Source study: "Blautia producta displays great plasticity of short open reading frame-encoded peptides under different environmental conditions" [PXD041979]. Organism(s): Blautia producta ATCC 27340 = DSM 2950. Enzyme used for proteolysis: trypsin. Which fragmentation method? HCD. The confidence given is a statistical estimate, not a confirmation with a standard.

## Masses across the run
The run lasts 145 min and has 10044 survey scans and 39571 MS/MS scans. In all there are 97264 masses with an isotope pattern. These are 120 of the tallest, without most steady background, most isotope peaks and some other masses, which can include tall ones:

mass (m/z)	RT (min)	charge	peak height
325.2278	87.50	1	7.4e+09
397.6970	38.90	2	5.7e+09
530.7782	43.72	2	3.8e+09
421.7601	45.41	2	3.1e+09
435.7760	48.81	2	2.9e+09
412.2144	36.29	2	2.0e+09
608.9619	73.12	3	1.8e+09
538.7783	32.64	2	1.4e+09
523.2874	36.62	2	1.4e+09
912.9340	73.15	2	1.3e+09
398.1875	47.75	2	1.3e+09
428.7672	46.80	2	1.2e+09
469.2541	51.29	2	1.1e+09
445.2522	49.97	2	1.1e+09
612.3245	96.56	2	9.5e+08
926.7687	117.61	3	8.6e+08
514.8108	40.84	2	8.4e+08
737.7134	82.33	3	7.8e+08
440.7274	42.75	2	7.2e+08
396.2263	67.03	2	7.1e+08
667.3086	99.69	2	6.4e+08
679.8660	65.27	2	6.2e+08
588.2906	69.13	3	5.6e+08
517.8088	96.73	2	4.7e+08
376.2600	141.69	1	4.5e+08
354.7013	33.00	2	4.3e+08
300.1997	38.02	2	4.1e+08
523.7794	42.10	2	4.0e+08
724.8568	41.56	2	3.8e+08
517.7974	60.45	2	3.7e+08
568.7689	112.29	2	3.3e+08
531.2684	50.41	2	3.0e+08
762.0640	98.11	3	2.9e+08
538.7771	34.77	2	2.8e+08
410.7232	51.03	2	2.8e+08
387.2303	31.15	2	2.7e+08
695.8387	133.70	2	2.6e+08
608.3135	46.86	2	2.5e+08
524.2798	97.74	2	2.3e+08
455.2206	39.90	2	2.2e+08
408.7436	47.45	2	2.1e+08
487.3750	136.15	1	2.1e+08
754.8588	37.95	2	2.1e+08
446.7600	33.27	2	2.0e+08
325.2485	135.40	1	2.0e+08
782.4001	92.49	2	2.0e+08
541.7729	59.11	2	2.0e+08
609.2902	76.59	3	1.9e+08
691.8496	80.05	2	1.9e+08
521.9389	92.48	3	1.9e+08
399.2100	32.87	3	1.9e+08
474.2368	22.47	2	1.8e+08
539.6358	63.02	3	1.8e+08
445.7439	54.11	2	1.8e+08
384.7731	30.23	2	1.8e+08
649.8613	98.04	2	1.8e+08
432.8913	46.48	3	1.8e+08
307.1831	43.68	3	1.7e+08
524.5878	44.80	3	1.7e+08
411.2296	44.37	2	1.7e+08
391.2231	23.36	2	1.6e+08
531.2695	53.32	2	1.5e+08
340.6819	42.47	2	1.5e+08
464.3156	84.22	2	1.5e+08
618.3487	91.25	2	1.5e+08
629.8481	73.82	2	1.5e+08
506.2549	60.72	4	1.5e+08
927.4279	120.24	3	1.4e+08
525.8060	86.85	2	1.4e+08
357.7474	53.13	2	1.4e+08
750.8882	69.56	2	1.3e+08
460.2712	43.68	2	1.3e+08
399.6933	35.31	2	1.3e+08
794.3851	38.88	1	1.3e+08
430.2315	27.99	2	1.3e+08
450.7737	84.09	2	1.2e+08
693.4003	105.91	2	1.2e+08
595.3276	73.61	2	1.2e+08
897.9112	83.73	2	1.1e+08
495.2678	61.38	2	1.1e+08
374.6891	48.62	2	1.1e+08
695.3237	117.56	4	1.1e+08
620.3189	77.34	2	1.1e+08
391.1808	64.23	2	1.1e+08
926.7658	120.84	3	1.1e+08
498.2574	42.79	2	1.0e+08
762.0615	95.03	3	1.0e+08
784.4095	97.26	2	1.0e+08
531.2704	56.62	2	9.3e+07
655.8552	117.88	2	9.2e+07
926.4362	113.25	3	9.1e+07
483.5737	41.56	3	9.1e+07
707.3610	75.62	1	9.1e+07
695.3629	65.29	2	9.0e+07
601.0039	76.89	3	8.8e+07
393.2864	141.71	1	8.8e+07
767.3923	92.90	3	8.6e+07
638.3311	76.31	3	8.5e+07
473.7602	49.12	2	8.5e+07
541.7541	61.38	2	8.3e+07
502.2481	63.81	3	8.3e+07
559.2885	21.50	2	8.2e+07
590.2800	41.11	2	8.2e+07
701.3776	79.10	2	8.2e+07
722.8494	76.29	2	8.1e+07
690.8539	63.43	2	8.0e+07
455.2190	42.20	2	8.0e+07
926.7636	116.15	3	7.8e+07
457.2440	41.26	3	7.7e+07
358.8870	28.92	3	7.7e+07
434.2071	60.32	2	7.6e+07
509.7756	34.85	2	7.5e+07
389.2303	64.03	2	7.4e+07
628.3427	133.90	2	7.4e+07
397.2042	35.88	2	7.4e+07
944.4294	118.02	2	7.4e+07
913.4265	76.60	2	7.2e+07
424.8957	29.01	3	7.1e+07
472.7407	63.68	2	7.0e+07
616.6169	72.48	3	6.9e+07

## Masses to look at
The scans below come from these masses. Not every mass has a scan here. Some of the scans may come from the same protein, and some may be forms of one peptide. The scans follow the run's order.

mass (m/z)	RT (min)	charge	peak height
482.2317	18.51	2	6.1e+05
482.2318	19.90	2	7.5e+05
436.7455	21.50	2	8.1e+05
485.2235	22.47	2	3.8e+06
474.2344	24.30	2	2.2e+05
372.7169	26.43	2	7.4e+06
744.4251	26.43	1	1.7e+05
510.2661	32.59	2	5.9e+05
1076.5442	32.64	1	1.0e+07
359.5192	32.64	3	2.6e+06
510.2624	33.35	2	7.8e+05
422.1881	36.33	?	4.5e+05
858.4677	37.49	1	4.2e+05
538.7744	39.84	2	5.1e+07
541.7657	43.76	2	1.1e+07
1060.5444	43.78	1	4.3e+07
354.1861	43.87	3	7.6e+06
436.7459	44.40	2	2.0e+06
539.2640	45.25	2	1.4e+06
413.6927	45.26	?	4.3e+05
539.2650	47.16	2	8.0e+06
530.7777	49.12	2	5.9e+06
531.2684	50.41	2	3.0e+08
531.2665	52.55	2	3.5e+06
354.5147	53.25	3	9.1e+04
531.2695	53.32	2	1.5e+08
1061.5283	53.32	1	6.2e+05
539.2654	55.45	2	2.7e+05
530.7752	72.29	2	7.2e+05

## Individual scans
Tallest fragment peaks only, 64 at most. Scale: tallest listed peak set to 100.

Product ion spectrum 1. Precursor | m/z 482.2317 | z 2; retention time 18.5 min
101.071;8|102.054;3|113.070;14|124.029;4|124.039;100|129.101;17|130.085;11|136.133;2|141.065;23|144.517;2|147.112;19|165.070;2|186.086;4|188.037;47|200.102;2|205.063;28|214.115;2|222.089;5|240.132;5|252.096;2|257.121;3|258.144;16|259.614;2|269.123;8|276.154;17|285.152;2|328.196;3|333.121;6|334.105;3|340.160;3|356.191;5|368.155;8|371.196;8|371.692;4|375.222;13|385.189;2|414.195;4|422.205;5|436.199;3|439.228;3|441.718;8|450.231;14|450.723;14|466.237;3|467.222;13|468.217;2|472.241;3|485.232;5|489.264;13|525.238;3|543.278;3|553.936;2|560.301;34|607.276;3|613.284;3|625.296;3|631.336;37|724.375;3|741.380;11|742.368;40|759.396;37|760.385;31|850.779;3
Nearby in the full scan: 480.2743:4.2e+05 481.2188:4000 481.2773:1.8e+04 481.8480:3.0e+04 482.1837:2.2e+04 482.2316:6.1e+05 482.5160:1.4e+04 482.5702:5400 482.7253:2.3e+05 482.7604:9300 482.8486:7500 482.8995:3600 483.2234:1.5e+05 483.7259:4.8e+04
Identified fragments:
147.11: y1
276.15: y2
375.22: y3
489.26: y4
560.30: y5
631.34: y6
759.40: y7
205.06: b2
333.12: b3
129.10: y1-H2O
130.09: y1-NH3
258.14: y2-H2O
472.24: y4-NH3
543.28: y5-NH3
741.38: y7-H2O
742.37: y7-NH3
371.20: y7-H2O 2+
371.69: y7-NH3 2+
141.07: b2-CH4SO
269.12: b3-CH4SO
340.16: b4-CH4SO
525.24: b6-CH4SO
450.23: p-CH4SO 2+
186.09: internal AN
200.10: internal QA
214.12: internal NV
257.12: internal AAN
285.15: internal ANV
356.19: internal AANV
414.20: internal ANVE
101.07: imm. Q
102.05: imm. E
Peptide matches: {"GM(ox)QAANVEK": 0.99}

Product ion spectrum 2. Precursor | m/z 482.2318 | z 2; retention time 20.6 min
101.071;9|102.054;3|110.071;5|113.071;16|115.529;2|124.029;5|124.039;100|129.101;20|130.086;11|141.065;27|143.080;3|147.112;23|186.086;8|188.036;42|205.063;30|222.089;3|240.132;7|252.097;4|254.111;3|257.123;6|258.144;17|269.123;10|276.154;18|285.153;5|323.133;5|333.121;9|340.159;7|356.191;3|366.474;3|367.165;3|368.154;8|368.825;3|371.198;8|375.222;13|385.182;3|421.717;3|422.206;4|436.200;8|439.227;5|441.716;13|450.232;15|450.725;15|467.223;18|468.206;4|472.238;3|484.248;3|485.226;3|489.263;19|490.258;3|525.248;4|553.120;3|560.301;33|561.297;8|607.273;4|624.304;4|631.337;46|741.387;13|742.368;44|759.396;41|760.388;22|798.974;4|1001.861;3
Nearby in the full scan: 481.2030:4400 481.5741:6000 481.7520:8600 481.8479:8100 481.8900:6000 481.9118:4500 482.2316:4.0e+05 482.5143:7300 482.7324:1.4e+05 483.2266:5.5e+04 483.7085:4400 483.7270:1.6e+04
The same precursor as scan 1, but 2 min later. Recurring here: scan 1's b3, y1, y2, y3, y4, y5, y6 and y7.
Identified fragments:
147.11: y1
276.15: y2
375.22: y3
489.26: y4
560.30: y5
631.34: y6
759.40: y7
205.06: b2
333.12: b3
129.10: y1-H2O
130.09: y1-NH3
258.14: y2-H2O
472.24: y4-NH3
741.39: y7-H2O
742.37: y7-NH3
371.20: y7-H2O 2+
141.07: b2-CH4SO
269.12: b3-CH4SO
340.16: b4-CH4SO
624.30: b7-CH4SO
450.23: p-CH4SO 2+
143.08: internal AA
186.09: internal AN
257.12: internal AAN
285.15: internal ANV
356.19: internal AANV
385.18: internal QAAN
101.07: imm. Q
102.05: imm. E
Peptide matches: {"GM(ox)QAANVEK": 0.99}

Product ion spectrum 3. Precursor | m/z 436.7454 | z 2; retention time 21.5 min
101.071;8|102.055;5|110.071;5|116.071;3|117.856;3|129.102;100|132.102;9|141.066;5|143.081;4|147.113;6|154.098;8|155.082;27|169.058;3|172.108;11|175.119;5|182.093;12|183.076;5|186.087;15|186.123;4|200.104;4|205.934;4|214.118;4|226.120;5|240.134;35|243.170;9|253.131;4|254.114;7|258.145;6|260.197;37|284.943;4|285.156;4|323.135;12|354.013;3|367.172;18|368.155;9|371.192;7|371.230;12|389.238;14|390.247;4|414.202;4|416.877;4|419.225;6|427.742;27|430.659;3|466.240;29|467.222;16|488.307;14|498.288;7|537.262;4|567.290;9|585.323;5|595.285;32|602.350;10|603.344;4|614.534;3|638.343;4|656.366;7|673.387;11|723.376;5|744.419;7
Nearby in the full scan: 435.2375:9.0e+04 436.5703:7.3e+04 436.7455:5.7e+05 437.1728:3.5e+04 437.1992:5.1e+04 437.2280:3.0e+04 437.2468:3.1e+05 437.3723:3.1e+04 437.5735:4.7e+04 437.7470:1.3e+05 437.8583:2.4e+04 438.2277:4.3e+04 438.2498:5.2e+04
Identified fragments:
132.10: y1
260.20: y2
389.24: y3
488.31: y4
602.35: y5
673.39: y6
744.42: y7
200.10: b2
243.17: y2-NH3
371.23: y3-H2O
585.32: y5-NH3
656.37: y6-NH3
182.09: b2-H2O
183.08: b2-NH3
253.13: b3-H2O
254.11: b3-NH3
367.17: b4-H2O
368.16: b4-NH3
466.24: b5-H2O
467.22: b5-NH3
595.29: b6-H2O
723.38: b7-H2O
101.07: a1
172.11: a2
427.74: p-H2O 2+
143.08: internal AA
186.09: internal AN
186.12: internal NV-CO
214.12: internal NV
240.13: internal EK-H2O
258.15: internal EK
285.16: internal ANV
102.06: imm. E
Peptide matches: {"QAANVEKL": 0.99}

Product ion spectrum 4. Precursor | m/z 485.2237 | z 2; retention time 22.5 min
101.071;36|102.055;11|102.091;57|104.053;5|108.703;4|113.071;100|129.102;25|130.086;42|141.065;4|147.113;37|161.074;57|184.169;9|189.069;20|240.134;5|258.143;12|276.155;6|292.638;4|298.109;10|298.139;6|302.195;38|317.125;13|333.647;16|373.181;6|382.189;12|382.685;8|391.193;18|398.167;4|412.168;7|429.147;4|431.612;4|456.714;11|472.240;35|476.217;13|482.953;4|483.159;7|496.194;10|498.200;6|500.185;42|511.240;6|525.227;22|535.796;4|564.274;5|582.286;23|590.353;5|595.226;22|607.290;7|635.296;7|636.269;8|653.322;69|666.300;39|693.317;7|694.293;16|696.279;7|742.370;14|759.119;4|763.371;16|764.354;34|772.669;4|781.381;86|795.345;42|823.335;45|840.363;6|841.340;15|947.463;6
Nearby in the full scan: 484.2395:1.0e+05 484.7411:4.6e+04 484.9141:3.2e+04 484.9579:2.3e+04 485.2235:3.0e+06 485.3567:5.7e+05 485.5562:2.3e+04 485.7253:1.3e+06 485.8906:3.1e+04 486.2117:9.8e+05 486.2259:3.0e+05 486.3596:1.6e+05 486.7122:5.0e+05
Identified fragments: none
Peptide matches: no peptide assigned

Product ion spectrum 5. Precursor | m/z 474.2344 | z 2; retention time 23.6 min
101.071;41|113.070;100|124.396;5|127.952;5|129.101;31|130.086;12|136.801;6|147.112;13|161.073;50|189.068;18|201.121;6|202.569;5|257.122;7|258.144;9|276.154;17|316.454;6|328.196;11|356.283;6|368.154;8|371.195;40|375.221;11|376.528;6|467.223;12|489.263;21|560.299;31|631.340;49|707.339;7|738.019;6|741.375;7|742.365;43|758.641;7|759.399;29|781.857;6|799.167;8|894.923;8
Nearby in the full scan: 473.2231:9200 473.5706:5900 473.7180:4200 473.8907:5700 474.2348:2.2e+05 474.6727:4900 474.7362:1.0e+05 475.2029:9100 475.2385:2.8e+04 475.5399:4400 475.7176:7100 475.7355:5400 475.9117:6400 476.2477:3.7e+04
Against scan 1, the neutral mass is about 15.99 Da lighter. The peaks in common include scan 1's y1, y2, y3, y4, y5, y6 and y7. Moved by the same mass: that scan's b2 to 189.07.
Identified fragments:
147.11: y1
276.15: y2
375.22: y3
489.26: y4
560.30: y5
631.34: y6
759.40: y7
189.07: b2
129.10: y1-H2O
130.09: y1-NH3
258.14: y2-H2O
741.38: y7-H2O
742.37: y7-NH3
371.20: y7-H2O 2+
161.07: a2
257.12: internal AAN
101.07: imm. Q
Peptide matches: {"GMQAANVEK": 0.99}

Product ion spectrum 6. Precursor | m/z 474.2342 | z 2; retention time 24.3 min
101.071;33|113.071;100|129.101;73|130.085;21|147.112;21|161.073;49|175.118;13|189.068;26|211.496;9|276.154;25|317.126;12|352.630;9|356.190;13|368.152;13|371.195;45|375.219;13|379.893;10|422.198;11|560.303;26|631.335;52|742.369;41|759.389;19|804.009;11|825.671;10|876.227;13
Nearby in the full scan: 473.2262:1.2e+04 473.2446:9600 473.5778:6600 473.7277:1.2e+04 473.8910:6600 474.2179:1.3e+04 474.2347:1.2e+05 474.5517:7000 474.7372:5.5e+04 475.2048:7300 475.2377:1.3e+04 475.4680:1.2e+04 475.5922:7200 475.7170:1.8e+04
The same precursor as scan 5. The peaks in common include scan 5's b2, y1, y2, y3, y5, y6 and y7.
Identified fragments:
147.11: y1
276.15: y2
375.22: y3
560.30: y5
631.34: y6
759.39: y7
189.07: b2
317.13: b3
129.10: y1-H2O
130.09: y1-NH3
742.37: y7-NH3
371.20: y7-H2O 2+
161.07: a2
356.19: internal AANV
101.07: imm. Q
Peptide matches: {"GMQAANVEK": 0.99}

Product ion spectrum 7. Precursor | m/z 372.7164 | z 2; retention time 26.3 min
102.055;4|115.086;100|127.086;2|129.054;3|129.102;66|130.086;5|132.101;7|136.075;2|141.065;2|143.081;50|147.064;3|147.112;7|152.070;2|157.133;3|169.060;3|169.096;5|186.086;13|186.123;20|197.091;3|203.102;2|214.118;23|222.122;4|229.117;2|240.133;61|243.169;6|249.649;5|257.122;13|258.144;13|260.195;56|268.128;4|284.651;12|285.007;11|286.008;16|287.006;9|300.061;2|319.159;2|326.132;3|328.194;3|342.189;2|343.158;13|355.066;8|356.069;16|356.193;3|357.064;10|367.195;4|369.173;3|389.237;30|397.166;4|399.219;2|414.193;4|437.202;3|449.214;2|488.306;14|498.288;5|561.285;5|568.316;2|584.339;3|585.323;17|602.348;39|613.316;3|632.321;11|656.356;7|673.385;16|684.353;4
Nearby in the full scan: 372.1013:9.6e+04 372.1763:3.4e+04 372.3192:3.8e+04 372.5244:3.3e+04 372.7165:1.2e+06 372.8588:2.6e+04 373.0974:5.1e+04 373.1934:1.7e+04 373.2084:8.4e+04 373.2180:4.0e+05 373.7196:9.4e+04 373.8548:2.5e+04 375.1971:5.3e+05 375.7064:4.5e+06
Against scan 3, the neutral mass is about 128.06 Da lighter. Shared peaks include scan 3's y1, y2, y3, y4, y5 and y6.
Identified fragments:
132.10: y1
260.20: y2
389.24: y3
488.31: y4
602.35: y5
673.39: y6
143.08: b2
257.12: b3
356.19: b4
243.17: y2-NH3
584.34: y5-H2O
585.32: y5-NH3
656.36: y6-NH3
328.19: y6-H2O 2+
115.09: a2
186.09: internal AN
186.12: internal NV-CO
214.12: internal NV
229.12: internal VE
240.13: internal EK-H2O
258.14: internal EK
343.16: internal NVE
414.19: internal ANVE
102.06: imm. E
Peptide matches: {"AANVEKL": 0.99}

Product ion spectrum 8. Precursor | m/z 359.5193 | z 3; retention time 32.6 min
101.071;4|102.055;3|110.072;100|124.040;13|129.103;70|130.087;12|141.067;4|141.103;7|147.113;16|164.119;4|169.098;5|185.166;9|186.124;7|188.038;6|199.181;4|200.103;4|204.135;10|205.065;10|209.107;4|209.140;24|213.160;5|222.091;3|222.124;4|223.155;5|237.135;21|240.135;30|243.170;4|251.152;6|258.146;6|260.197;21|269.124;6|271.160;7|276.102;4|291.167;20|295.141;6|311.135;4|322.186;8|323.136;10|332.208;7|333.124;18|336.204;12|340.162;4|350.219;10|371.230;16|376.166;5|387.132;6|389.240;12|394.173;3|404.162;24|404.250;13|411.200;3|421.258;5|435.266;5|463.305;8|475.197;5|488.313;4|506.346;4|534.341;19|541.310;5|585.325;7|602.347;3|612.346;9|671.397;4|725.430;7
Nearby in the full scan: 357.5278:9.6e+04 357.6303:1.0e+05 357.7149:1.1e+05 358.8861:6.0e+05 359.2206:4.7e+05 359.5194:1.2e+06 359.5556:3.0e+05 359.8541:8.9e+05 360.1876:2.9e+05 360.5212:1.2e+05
Relative to scan 2, this peptide measures about 113.09 Da heavier. Shared peaks include that scan's b2 and b3. Moved by the same mass: scan 2's y1 to 260.20 (y2 here), y2 to 389.24 (y3 here), y3 to 488.31 (y4 here), y4 to 602.35 (y5 here).
Identified fragments:
260.20: y2
389.24: y3
488.31: y4
602.35: y5
205.07: b2
333.12: b3
404.16: b4
475.20: b5
243.17: y2-NH3
371.23: y3-H2O
585.33: y5-NH3
141.07: b2-CH4SO
269.12: b3-CH4SO
340.16: b4-CH4SO
387.13: b4-NH3
411.20: b5-CH4SO
376.17: a4
101.07: imm. Q
102.06: imm. E
Peptide matches: {"GM(ox)QAANVEKL": 0.99}
Another precursor seems to contribute: HVILAHISGK (3+), giving y1 147.11, y2 204.14, b2 237.14, y3 291.17, b3 350.22, y4 404.25, b4 463.31, b5 534.34, y5 541.31, y6 612.35, b6 671.40, y7 725.43

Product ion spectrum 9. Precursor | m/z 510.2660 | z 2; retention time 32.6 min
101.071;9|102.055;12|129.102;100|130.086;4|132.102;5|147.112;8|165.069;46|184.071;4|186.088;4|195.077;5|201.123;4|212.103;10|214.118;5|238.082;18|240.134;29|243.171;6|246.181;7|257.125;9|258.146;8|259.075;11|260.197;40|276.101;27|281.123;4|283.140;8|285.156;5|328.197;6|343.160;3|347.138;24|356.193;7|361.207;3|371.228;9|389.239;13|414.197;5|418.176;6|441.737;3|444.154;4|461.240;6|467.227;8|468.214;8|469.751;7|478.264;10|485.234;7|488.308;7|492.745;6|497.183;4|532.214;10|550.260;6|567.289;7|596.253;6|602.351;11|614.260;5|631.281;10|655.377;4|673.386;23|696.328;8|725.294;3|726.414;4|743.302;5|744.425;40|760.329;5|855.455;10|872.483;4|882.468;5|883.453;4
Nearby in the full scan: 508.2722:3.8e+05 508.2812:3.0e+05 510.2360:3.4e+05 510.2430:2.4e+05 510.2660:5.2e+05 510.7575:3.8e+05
Compared with scan 8, the neutral mass is about 57.02 Da lighter. Recurring here: that scan's y2, y3, y4 and y5. Moved by the same mass: that scan's b3 to 276.10 (b2 here), b4 to 347.14 (b3 here), b5 to 418.18 (b4 here).
Identified fragments:
132.10: y1
260.20: y2
389.24: y3
488.31: y4
602.35: y5
673.39: y6
744.43: y7
872.48: y8
276.10: b2
347.14: b3
418.18: b4
532.21: b5
631.28: b6
760.33: b7
243.17: y2-NH3
371.23: y3-H2O
655.38: y6-H2O
726.41: y7-H2O
855.46: y8-NH3
212.10: b2-CH4SO
259.08: b2-NH3
283.14: b3-CH4SO
567.29: b6-CH4SO
614.26: b6-NH3
696.33: b7-CH4SO
743.30: b7-NH3
478.26: p-CH4SO 2+
186.09: internal AN
214.12: internal NV
240.13: internal EK-H2O
257.13: internal AAN
258.15: internal EK
285.16: internal ANV
343.16: internal NVE
356.19: internal AANV
414.20: internal ANVE
101.07: imm. Q
102.06: imm. E
Peptide matches: {"M(ox)QAANVEKL": 0.99}

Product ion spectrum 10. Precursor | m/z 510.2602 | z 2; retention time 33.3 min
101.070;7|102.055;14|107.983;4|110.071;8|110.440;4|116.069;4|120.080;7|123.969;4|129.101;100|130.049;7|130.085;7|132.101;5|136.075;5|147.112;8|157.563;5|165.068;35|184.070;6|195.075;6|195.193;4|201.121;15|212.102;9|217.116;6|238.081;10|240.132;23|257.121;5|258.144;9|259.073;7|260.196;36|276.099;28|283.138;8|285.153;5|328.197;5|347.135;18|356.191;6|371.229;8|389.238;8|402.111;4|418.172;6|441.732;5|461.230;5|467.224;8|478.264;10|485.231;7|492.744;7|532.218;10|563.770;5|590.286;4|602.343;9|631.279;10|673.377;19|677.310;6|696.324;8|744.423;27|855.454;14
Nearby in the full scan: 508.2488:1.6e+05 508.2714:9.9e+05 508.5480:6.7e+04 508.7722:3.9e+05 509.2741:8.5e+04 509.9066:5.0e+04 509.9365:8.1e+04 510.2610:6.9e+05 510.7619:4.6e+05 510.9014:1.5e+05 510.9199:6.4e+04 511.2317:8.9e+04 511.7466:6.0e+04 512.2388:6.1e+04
The same precursor as scan 9. Shared peaks include that scan's b5, b6, y1, y2, y3, y5, y6 and y7.
Identified fragments:
132.10: y1
260.20: y2
389.24: y3
602.34: y5
673.38: y6
744.42: y7
276.10: b2
347.14: b3
418.17: b4
532.22: b5
631.28: b6
371.23: y3-H2O
328.20: y6-H2O 2+
855.45: y8-NH3
212.10: b2-CH4SO
259.07: b2-NH3
283.14: b3-CH4SO
696.32: b7-CH4SO
478.26: p-CH4SO 2+
257.12: internal AAN
285.15: internal ANV
356.19: internal AANV
101.07: imm. Q
102.06: imm. E
Peptide matches: {"M(ox)QAANVEKL": 0.99}

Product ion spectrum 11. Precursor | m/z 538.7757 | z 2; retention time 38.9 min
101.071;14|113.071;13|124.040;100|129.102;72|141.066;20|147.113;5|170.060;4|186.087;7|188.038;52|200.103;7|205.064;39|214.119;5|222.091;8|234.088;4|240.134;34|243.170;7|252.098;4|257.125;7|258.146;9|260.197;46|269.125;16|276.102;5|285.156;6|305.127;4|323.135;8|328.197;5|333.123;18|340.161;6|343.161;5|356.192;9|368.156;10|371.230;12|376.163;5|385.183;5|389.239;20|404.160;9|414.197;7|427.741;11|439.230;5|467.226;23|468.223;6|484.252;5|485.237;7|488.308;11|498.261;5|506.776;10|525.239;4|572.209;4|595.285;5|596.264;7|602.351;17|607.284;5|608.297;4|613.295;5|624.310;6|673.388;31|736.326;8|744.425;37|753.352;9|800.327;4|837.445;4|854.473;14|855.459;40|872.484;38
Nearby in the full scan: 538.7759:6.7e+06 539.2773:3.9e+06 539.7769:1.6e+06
The same neutral mass as scan 8, in a different charge state, but 6 min later. Recurring here: scan 8's b2, b3, b4, y2, y3, y4 and y5.
Identified fragments:
260.20: y2
389.24: y3
488.31: y4
602.35: y5
673.39: y6
744.43: y7
872.48: y8
205.06: b2
333.12: b3
404.16: b4
243.17: y2-NH3
371.23: y3-H2O
854.47: y8-H2O
855.46: y8-NH3
427.74: y8-H2O 2+
141.07: b2-CH4SO
269.13: b3-CH4SO
340.16: b4-CH4SO
525.24: b6-CH4SO
572.21: b6-NH3
624.31: b7-CH4SO
753.35: b8-CH4SO
800.33: b8-NH3
305.13: a3
376.16: a4
506.78: p-CH4SO 2+
257.13: internal AAN
285.16: internal ANV
343.16: internal NVE
356.19: internal AANV
385.18: internal QAAN
414.20: internal ANVE
101.07: imm. Q
Peptide matches: {"GM(ox)QAANVEKL": 0.99}

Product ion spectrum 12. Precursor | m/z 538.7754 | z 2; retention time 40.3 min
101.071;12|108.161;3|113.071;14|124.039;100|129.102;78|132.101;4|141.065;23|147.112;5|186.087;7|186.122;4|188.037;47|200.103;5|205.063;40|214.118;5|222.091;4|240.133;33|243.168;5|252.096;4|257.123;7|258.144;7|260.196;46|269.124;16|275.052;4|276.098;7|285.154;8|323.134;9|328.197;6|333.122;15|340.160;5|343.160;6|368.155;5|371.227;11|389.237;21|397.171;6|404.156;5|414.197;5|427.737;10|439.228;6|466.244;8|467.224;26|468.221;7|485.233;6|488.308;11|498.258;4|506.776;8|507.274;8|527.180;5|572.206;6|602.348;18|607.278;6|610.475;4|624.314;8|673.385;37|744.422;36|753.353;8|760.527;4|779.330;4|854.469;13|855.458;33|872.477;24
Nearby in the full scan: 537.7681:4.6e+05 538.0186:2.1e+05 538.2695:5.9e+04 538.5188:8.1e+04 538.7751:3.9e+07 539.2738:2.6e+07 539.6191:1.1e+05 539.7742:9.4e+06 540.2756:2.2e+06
Same neutral mass as scan 8, in a different charge state, but 8 min later. The peaks in common include that scan's b2, b3, b4, y2, y3, y4 and y5.
Identified fragments:
132.10: y1
260.20: y2
389.24: y3
488.31: y4
602.35: y5
673.39: y6
744.42: y7
872.48: y8
205.06: b2
333.12: b3
404.16: b4
243.17: y2-NH3
371.23: y3-H2O
854.47: y8-H2O
855.46: y8-NH3
427.74: y8-H2O 2+
141.07: b2-CH4SO
269.12: b3-CH4SO
340.16: b4-CH4SO
572.21: b6-NH3
753.35: b8-CH4SO
506.78: p-CH4SO 2+
257.12: internal AAN
285.15: internal ANV
343.16: internal NVE
414.20: internal ANVE
101.07: imm. Q
507.27: p-CH4SO 2+ M+1
Peptide matches: {"GM(ox)QAANVEKL": 0.99}

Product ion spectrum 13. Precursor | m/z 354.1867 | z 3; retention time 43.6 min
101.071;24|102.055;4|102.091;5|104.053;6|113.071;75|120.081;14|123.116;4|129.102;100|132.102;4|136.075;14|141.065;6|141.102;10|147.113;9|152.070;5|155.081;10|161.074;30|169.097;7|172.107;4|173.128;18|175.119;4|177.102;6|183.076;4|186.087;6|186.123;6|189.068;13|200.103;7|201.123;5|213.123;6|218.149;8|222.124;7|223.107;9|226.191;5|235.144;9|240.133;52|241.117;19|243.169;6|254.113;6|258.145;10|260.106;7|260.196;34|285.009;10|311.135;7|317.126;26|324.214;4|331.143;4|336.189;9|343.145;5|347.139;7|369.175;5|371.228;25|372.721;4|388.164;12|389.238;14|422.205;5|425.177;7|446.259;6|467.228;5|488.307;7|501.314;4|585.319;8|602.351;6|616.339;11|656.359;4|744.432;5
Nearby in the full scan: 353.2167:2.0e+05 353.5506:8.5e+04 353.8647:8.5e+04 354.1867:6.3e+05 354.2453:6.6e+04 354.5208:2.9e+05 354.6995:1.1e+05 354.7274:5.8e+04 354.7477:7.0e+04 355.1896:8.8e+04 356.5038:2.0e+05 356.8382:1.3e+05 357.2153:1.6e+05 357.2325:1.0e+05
Compared with scan 8, the neutral mass is about 16.00 Da lighter. Shared peaks include that scan's y2, y3, y4 and y5. Moved by the same mass: that scan's b2 to 189.07, b3 to 317.13, b4 to 388.16.
Identified fragments:
132.10: y1
260.20: y2
389.24: y3
488.31: y4
602.35: y5
744.43: y7
372.72: y7 2+
189.07: b2
317.13: b3
388.16: b4
243.17: y2-NH3
371.23: y3-H2O
585.32: y5-NH3
656.36: y6-NH3
161.07: a2
331.14: internal MQA
101.07: imm. Q
102.06: imm. E
104.05: imm. M
Peptide matches: {"GMQAANVEKL": 0.99}

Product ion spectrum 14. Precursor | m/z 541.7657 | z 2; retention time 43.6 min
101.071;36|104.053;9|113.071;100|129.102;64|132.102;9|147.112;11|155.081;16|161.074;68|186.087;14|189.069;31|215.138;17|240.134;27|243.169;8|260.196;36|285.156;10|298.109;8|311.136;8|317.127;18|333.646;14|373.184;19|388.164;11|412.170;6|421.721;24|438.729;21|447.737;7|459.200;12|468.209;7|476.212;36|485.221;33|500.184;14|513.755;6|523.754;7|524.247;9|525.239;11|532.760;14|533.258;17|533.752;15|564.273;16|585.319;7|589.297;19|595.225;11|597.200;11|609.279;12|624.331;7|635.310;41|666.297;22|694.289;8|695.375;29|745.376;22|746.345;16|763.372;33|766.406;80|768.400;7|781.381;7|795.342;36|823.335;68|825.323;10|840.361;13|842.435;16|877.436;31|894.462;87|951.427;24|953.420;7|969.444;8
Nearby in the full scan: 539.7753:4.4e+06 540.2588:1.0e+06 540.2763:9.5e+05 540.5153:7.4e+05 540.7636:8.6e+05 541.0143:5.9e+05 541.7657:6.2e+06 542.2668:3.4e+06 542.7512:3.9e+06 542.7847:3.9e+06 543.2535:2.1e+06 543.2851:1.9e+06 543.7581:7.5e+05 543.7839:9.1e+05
Identified fragments: none
Peptide matches: no peptide assigned

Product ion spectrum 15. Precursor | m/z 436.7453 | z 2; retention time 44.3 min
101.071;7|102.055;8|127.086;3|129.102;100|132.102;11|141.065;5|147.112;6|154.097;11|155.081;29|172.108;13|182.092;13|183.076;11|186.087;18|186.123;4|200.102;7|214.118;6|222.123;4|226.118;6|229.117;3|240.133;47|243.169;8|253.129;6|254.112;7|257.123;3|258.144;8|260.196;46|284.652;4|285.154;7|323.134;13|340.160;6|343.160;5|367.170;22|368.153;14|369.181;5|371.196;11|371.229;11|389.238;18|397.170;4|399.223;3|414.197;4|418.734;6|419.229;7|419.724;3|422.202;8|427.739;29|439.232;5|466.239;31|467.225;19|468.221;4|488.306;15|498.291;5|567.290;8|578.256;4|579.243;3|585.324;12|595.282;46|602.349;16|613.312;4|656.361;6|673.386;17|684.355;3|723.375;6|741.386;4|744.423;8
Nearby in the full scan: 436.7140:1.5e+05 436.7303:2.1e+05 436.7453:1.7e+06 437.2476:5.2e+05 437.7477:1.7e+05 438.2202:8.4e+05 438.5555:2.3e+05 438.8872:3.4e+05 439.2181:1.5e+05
The same precursor as scan 3, but 23 min later. The peaks in common include that scan's b2, y1, y2, y3, y4, y5, y6 and y7.
Identified fragments:
132.10: y1
260.20: y2
389.24: y3
488.31: y4
602.35: y5
673.39: y6
744.42: y7
200.10: b2
741.39: b7
371.20: b7 2+
243.17: y2-NH3
371.23: y3-H2O
585.32: y5-NH3
656.36: y6-NH3
182.09: b2-H2O
183.08: b2-NH3
253.13: b3-H2O
254.11: b3-NH3
367.17: b4-H2O
368.15: b4-NH3
466.24: b5-H2O
467.23: b5-NH3
595.28: b6-H2O
723.38: b7-H2O
101.07: a1
172.11: a2
427.74: p-H2O 2+
186.09: internal AN
186.12: internal NV-CO
214.12: internal NV
229.12: internal VE
240.13: internal EK-H2O
257.12: internal AAN
258.14: internal EK
285.15: internal ANV
343.16: internal NVE
414.20: internal ANVE
102.06: imm. E
Peptide matches: {"QAANVEKL": 0.99}

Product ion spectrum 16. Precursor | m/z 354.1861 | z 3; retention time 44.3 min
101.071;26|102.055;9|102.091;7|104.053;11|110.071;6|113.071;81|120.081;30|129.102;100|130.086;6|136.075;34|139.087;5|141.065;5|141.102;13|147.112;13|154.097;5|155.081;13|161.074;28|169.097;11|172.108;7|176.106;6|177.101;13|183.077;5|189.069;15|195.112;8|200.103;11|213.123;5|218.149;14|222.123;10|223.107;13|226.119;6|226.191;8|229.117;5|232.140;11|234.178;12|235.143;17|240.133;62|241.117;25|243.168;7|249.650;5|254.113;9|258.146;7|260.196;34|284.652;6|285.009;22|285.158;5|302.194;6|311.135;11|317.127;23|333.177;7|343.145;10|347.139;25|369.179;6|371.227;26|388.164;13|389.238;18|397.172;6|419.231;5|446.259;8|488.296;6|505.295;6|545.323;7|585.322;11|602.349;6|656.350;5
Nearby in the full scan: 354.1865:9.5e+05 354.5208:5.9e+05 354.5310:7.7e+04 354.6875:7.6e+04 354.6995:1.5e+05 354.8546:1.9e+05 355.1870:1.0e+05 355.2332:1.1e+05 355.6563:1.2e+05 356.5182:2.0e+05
Same precursor as scan 13. Recurring here: that scan's b2, b3, b4, y2, y3 and y5.
Identified fragments:
260.20: y2
389.24: y3
602.35: y5
189.07: b2
317.13: b3
388.16: b4
243.17: y2-NH3
371.23: y3-H2O
585.32: y5-NH3
161.07: a2
101.07: imm. Q
102.06: imm. E
104.05: imm. M
Peptide matches: {"GMQAANVEKL": 0.99}

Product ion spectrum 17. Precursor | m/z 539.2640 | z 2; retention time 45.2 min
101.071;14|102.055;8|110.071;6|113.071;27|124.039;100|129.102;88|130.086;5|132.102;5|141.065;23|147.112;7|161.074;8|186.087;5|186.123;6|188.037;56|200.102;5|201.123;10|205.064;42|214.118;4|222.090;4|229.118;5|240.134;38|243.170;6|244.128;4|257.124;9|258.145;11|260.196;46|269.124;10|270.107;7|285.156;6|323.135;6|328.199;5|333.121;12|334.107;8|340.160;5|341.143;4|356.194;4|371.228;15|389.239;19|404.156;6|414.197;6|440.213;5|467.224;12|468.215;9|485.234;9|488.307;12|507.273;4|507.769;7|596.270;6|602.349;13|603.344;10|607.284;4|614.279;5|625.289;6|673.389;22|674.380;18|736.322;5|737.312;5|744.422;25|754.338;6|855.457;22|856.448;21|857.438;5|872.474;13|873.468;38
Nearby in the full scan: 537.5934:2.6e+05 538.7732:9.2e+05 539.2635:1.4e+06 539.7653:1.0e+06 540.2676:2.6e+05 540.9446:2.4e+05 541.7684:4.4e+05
Relative to scan 11, the neutral mass is about 0.98 Da heavier. Recurring here: that scan's b2, y2, y3, y4, y5, y6 and y7. Shifted by that mass: that scan's b3 to 334.11, y8 to 873.47.
Identified fragments:
132.10: y1
260.20: y2
389.24: y3
488.31: y4
602.35: y5
673.39: y6
744.42: y7
873.47: y8
205.06: b2
334.11: b3
243.17: y2-NH3
371.23: y3-H2O
855.46: y8-H2O
141.07: b2-CH4SO
270.11: b3-CH4SO
341.14: b4-CH4SO
625.29: b7-CH4SO
754.34: b8-CH4SO
257.12: internal AAN
285.16: internal ANV
356.19: internal AANV
414.20: internal ANVE
102.06: imm. E
Peptide matches: {"GM(ox)Q(deam)AANVEKL": 0.95}

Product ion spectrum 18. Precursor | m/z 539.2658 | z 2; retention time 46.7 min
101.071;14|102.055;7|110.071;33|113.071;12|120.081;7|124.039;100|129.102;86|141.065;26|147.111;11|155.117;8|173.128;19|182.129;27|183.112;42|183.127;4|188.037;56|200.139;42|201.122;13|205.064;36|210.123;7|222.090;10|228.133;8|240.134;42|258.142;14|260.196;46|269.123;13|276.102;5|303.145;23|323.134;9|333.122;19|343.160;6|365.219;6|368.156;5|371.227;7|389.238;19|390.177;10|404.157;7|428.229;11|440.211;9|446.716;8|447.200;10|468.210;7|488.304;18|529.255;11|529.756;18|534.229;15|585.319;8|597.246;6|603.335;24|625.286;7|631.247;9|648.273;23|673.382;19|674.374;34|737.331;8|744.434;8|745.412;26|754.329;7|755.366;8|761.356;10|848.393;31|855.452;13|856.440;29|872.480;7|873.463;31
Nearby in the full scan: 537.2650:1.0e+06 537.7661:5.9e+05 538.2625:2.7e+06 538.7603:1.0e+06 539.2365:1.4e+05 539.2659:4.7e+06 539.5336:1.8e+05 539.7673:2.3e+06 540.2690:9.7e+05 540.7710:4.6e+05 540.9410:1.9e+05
The same precursor as scan 17. A modification may sit on another residue here, which would move the fragments between the two sites. Shared peaks include that scan's b2, y2, y3, y4 and y8.
Identified fragments:
260.20: y2
389.24: y3
488.30: y4
603.34: y5
674.37: y6
745.41: y7
873.46: y8
205.06: b2
333.12: b3
404.16: b4
371.23: y3-H2O
585.32: y5-H2O
855.45: y8-H2O
856.44: y8-NH3
428.23: y8-H2O 2+
141.07: b2-CH4SO
269.12: b3-CH4SO
101.07: imm. Q
102.06: imm. E
Peptide matches: {"GM(ox)QAAN(deam)VEKL": 0.99}

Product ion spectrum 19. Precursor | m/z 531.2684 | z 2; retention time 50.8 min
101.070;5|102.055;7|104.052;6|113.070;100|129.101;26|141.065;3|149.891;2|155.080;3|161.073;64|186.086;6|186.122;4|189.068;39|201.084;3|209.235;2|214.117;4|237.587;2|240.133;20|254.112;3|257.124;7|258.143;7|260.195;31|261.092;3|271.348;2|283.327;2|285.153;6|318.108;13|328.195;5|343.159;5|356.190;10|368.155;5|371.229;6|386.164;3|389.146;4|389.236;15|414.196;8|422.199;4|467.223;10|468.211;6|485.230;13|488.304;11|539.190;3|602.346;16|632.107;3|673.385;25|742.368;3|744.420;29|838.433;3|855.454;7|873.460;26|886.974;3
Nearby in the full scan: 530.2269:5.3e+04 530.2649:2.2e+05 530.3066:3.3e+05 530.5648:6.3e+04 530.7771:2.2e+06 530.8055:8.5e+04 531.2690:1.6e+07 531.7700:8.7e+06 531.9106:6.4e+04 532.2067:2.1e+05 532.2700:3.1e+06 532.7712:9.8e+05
Relative to scan 13, this peptide measures about 0.98 Da heavier. Recurring here: scan 13's b2, y2, y3, y4, y5 and y7. Shifted by that mass: that scan's b3 to 318.11, b4 to 389.15.
Identified fragments:
260.20: y2
389.24: y3
488.30: y4
602.35: y5
673.39: y6
744.42: y7
873.46: y8
189.07: b2
318.11: b3
389.15: b4
371.23: y3-H2O
855.45: y8-H2O
161.07: a2
186.09: internal AN
186.12: internal NV-CO
201.08: internal Q(deam)A
214.12: internal NV
240.13: internal EK-H2O
257.12: internal AAN
258.14: internal EK
285.15: internal ANV
343.16: internal NVE
356.19: internal AANV
386.16: internal Q(deam)AAN
414.20: internal ANVE
102.06: imm. E
104.05: imm. M
Peptide matches: {"GMQ(deam)AANVEKL": 0.99}

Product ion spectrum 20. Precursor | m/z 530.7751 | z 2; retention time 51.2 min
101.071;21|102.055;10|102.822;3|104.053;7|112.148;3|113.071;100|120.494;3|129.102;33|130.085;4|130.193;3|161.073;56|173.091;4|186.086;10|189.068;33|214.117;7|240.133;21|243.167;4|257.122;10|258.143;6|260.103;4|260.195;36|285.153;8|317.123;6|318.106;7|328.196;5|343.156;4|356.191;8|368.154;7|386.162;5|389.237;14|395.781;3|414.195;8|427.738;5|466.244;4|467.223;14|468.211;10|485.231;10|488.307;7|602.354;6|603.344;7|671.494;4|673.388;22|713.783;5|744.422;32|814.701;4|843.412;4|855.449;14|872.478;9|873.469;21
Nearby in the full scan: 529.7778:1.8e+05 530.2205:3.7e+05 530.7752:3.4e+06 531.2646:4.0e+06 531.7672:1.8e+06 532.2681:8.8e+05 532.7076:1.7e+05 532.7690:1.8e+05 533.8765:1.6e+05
The same neutral mass as scan 16, in a different charge state, but 7 min later. Recurring here: scan 16's b2, b3, y2, y3 and y5.
Identified fragments:
260.20: y2
389.24: y3
488.31: y4
602.35: y5
673.39: y6
744.42: y7
872.48: y8
189.07: b2
317.12: b3
243.17: y2-NH3
328.20: y6-H2O 2+
855.45: y8-NH3
427.74: y8-H2O 2+
161.07: a2
186.09: internal AN
214.12: internal NV
240.13: internal EK-H2O
257.12: internal AAN
258.14: internal EK
260.10: internal MQ
285.15: internal ANV
356.19: internal AANV
414.20: internal ANVE
101.07: imm. Q
102.06: imm. E
104.05: imm. M
Peptide matches: {"GMQAANVEKL": 0.99}

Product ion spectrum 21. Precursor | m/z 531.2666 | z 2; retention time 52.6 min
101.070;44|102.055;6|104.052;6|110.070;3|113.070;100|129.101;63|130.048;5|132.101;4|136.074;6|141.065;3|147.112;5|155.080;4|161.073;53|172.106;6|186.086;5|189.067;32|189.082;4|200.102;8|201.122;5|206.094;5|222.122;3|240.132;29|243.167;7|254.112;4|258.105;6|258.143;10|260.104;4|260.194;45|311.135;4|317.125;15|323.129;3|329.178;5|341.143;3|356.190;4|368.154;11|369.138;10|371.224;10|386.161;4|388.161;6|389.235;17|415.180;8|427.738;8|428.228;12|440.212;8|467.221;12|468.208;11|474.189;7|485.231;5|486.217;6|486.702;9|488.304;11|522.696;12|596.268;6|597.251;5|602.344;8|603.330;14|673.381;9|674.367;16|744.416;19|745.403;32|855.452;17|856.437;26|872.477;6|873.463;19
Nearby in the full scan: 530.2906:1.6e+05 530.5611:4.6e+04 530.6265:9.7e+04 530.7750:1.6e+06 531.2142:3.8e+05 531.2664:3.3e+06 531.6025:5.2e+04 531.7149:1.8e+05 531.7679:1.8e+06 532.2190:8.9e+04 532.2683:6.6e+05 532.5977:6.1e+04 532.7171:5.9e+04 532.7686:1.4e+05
Same precursor as scan 19, but 2 min later. A modification may sit on another residue here, which would move the fragments between the two sites. Shared peaks include that scan's b2, y2, y3, y4 and y8.
Identified fragments:
132.10: y1
260.19: y2
389.24: y3
488.30: y4
603.33: y5
674.37: y6
745.40: y7
873.46: y8
189.07: b2
317.13: b3
388.16: b4
243.17: y2-NH3
371.22: y3-H2O
855.45: y8-H2O
856.44: y8-NH3
428.23: y8-H2O 2+
161.07: a2
172.11: internal QA-CO
200.10: internal QA
240.13: internal EK-H2O
258.11: internal AAN(deam)
258.14: internal EK
260.10: internal MQ
386.16: internal QAAN(deam)
415.18: internal AN(deam)VE
101.07: imm. Q
102.06: imm. E
104.05: imm. M
Peptide matches: {"GMQAAN(deam)VEKL": 0.98}

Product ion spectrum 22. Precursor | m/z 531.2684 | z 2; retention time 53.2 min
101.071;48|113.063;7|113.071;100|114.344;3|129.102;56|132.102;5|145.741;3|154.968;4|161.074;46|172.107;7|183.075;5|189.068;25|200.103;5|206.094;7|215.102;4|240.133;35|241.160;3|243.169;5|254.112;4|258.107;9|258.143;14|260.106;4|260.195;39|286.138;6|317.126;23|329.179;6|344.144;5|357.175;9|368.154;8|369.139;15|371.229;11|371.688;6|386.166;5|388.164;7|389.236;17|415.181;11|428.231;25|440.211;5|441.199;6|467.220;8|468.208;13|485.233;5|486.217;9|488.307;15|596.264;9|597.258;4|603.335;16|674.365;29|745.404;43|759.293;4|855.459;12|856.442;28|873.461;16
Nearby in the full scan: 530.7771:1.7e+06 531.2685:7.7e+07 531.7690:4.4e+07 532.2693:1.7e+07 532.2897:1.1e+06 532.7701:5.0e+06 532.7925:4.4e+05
The same precursor as scan 19, but 2 min later. A modification may sit on another residue here, which would move the fragments between the two sites. Recurring here: scan 19's b2, y2, y3, y4 and y8.
Identified fragments:
132.10: y1
260.20: y2
389.24: y3
488.31: y4
603.34: y5
674.37: y6
745.40: y7
873.46: y8
189.07: b2
317.13: b3
388.16: b4
243.17: y2-NH3
371.23: y3-H2O
329.18: y6-NH3 2+
855.46: y8-H2O
856.44: y8-NH3
428.23: y8-H2O 2+
161.07: a2
172.11: internal QA-CO
200.10: internal QA
215.10: internal N(deam)V
240.13: internal EK-H2O
258.11: internal AAN(deam)
258.14: internal EK
260.11: internal MQ
286.14: internal AN(deam)V
344.14: internal N(deam)VE
357.18: internal AAN(deam)V
386.17: internal QAAN(deam)
415.18: internal AN(deam)VE
101.07: imm. Q
Peptide matches: {"GMQAAN(deam)VEKL": 0.99}

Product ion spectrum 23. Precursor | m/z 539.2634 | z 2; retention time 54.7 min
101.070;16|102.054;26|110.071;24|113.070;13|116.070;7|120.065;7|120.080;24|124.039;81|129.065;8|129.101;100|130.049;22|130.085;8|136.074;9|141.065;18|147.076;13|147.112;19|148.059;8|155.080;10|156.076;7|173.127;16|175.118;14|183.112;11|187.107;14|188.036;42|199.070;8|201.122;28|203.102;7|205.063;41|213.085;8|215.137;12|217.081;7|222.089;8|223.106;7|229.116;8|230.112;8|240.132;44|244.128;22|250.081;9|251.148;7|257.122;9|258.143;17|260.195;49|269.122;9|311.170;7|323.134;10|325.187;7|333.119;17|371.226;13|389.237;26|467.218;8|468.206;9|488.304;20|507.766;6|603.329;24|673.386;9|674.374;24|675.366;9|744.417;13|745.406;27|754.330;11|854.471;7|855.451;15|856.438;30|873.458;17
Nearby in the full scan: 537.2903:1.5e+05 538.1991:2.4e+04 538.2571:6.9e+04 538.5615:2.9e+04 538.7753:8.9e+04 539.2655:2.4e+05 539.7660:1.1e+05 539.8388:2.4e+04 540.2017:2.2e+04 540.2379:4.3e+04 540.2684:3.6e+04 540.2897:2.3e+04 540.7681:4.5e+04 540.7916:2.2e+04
Same precursor as scan 17, but 9 min later. A modification may sit on another residue here, which would move the fragments between the two sites. The peaks in common include scan 17's b2, y2, y3, y4 and y8.
Identified fragments:
260.20: y2
389.24: y3
488.30: y4
603.33: y5
674.37: y6
745.41: y7
873.46: y8
205.06: b2
333.12: b3
371.23: y3-H2O
855.45: y8-H2O
856.44: y8-NH3
141.07: b2-CH4SO
269.12: b3-CH4SO
754.33: b8-CH4SO
101.07: imm. Q
102.05: imm. E
Peptide matches: {"GM(ox)QAAN(deam)VEKL": 0.99}

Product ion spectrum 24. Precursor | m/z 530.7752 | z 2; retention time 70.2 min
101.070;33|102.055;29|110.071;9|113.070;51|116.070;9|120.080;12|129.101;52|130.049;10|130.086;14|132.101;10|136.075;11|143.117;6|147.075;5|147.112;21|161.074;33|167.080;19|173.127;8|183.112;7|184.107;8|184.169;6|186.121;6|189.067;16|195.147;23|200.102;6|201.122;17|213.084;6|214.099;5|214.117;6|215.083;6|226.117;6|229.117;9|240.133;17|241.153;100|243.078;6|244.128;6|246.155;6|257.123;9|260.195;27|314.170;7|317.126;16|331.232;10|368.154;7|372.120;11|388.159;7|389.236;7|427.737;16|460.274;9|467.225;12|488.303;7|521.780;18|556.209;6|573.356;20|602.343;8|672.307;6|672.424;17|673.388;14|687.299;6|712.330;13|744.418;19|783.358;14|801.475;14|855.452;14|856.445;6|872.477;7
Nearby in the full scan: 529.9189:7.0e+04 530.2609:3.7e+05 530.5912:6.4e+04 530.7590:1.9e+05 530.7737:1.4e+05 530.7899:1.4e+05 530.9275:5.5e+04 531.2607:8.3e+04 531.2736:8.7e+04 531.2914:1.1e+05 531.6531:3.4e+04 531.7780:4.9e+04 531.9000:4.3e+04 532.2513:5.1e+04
The same precursor as scan 20, but 19 min later. The peaks in common include scan 20's b3, y2, y3, y4, y5, y6, y7 and y8.
Identified fragments:
132.10: y1
260.20: y2
389.24: y3
488.30: y4
602.34: y5
673.39: y6
744.42: y7
872.48: y8
189.07: b2
317.13: b3
388.16: b4
672.31: b7
855.45: y8-NH3
427.74: y8-H2O 2+
556.21: b6-NH3
161.07: a2
257.12: internal AAN
101.07: imm. Q
102.06: imm. E
Peptide matches: {"GMQAANVEKL": 0.99}

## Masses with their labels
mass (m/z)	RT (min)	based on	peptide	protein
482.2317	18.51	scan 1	GM(ox)QAANVEK	Cold-shock protein (A0ABX6J5K1)
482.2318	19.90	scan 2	GM(ox)QAANVEK	Cold-shock protein (A0ABX6J5K1)
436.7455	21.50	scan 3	QAANVEKL	Cold-shock protein (A0ABX6J5K1)
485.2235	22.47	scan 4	unassigned	-
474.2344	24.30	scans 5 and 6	GMQAANVEK	Cold-shock protein (A0ABX6J5K1)
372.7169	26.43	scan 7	AANVEKL	Cold-shock protein (A0ABX6J5K1)
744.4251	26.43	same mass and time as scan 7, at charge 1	AANVEKL	Cold-shock protein (A0ABX6J5K1)
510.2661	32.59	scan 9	M(ox)QAANVEKL	Cold-shock protein (A0ABX6J5K1)
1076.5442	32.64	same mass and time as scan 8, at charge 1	GM(ox)QAANVEKL	Cold-shock protein (A0ABX6J5K1)
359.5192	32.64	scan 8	GM(ox)QAANVEKL	Cold-shock protein (A0ABX6J5K1)
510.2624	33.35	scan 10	M(ox)QAANVEKL	Cold-shock protein (A0ABX6J5K1)
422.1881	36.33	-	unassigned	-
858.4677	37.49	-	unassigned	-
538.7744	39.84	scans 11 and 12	GM(ox)QAANVEKL	Cold-shock protein (A0ABX6J5K1)
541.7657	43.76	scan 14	unassigned	-
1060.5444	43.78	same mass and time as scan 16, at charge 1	GMQAANVEKL	Cold-shock protein (A0ABX6J5K1)
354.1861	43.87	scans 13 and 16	GMQAANVEKL	Cold-shock protein (A0ABX6J5K1)
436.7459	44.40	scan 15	QAANVEKL	Cold-shock protein (A0ABX6J5K1)
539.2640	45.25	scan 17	GM(ox)Q(deam)AANVEKL	Cold-shock protein (A0ABX6J5K1)
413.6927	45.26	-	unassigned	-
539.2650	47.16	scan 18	GM(ox)QAAN(deam)VEKL	Cold-shock protein (A0ABX6J5K1)
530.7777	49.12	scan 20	GMQAANVEKL	Cold-shock protein (A0ABX6J5K1)
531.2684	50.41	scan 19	GMQ(deam)AANVEKL	Cold-shock protein (A0ABX6J5K1)
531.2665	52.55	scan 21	GMQAAN(deam)VEKL	Cold-shock protein (A0ABX6J5K1)
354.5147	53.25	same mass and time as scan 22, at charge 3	GMQAAN(deam)VEKL	Cold-shock protein (A0ABX6J5K1)
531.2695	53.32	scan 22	GMQAAN(deam)VEKL	Cold-shock protein (A0ABX6J5K1)
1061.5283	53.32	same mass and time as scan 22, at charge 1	GMQAAN(deam)VEKL	Cold-shock protein (A0ABX6J5K1)
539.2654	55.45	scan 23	GM(ox)QAAN(deam)VEKL	Cold-shock protein (A0ABX6J5K1)
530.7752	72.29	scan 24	GMQAANVEKL	Cold-shock protein (A0ABX6J5K1)

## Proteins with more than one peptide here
- Scans 1, 2, 3, 5, 6, 7, 8, 9, 10, 11, 12, 13, 15, 16, 17, 18, 19, 20, 21, 22, 23 and 24: 5 peptides of Cold-shock protein (GXM18_07700, A0ABX6J5K1). These scans cover residues 57-66 of its 66 residues.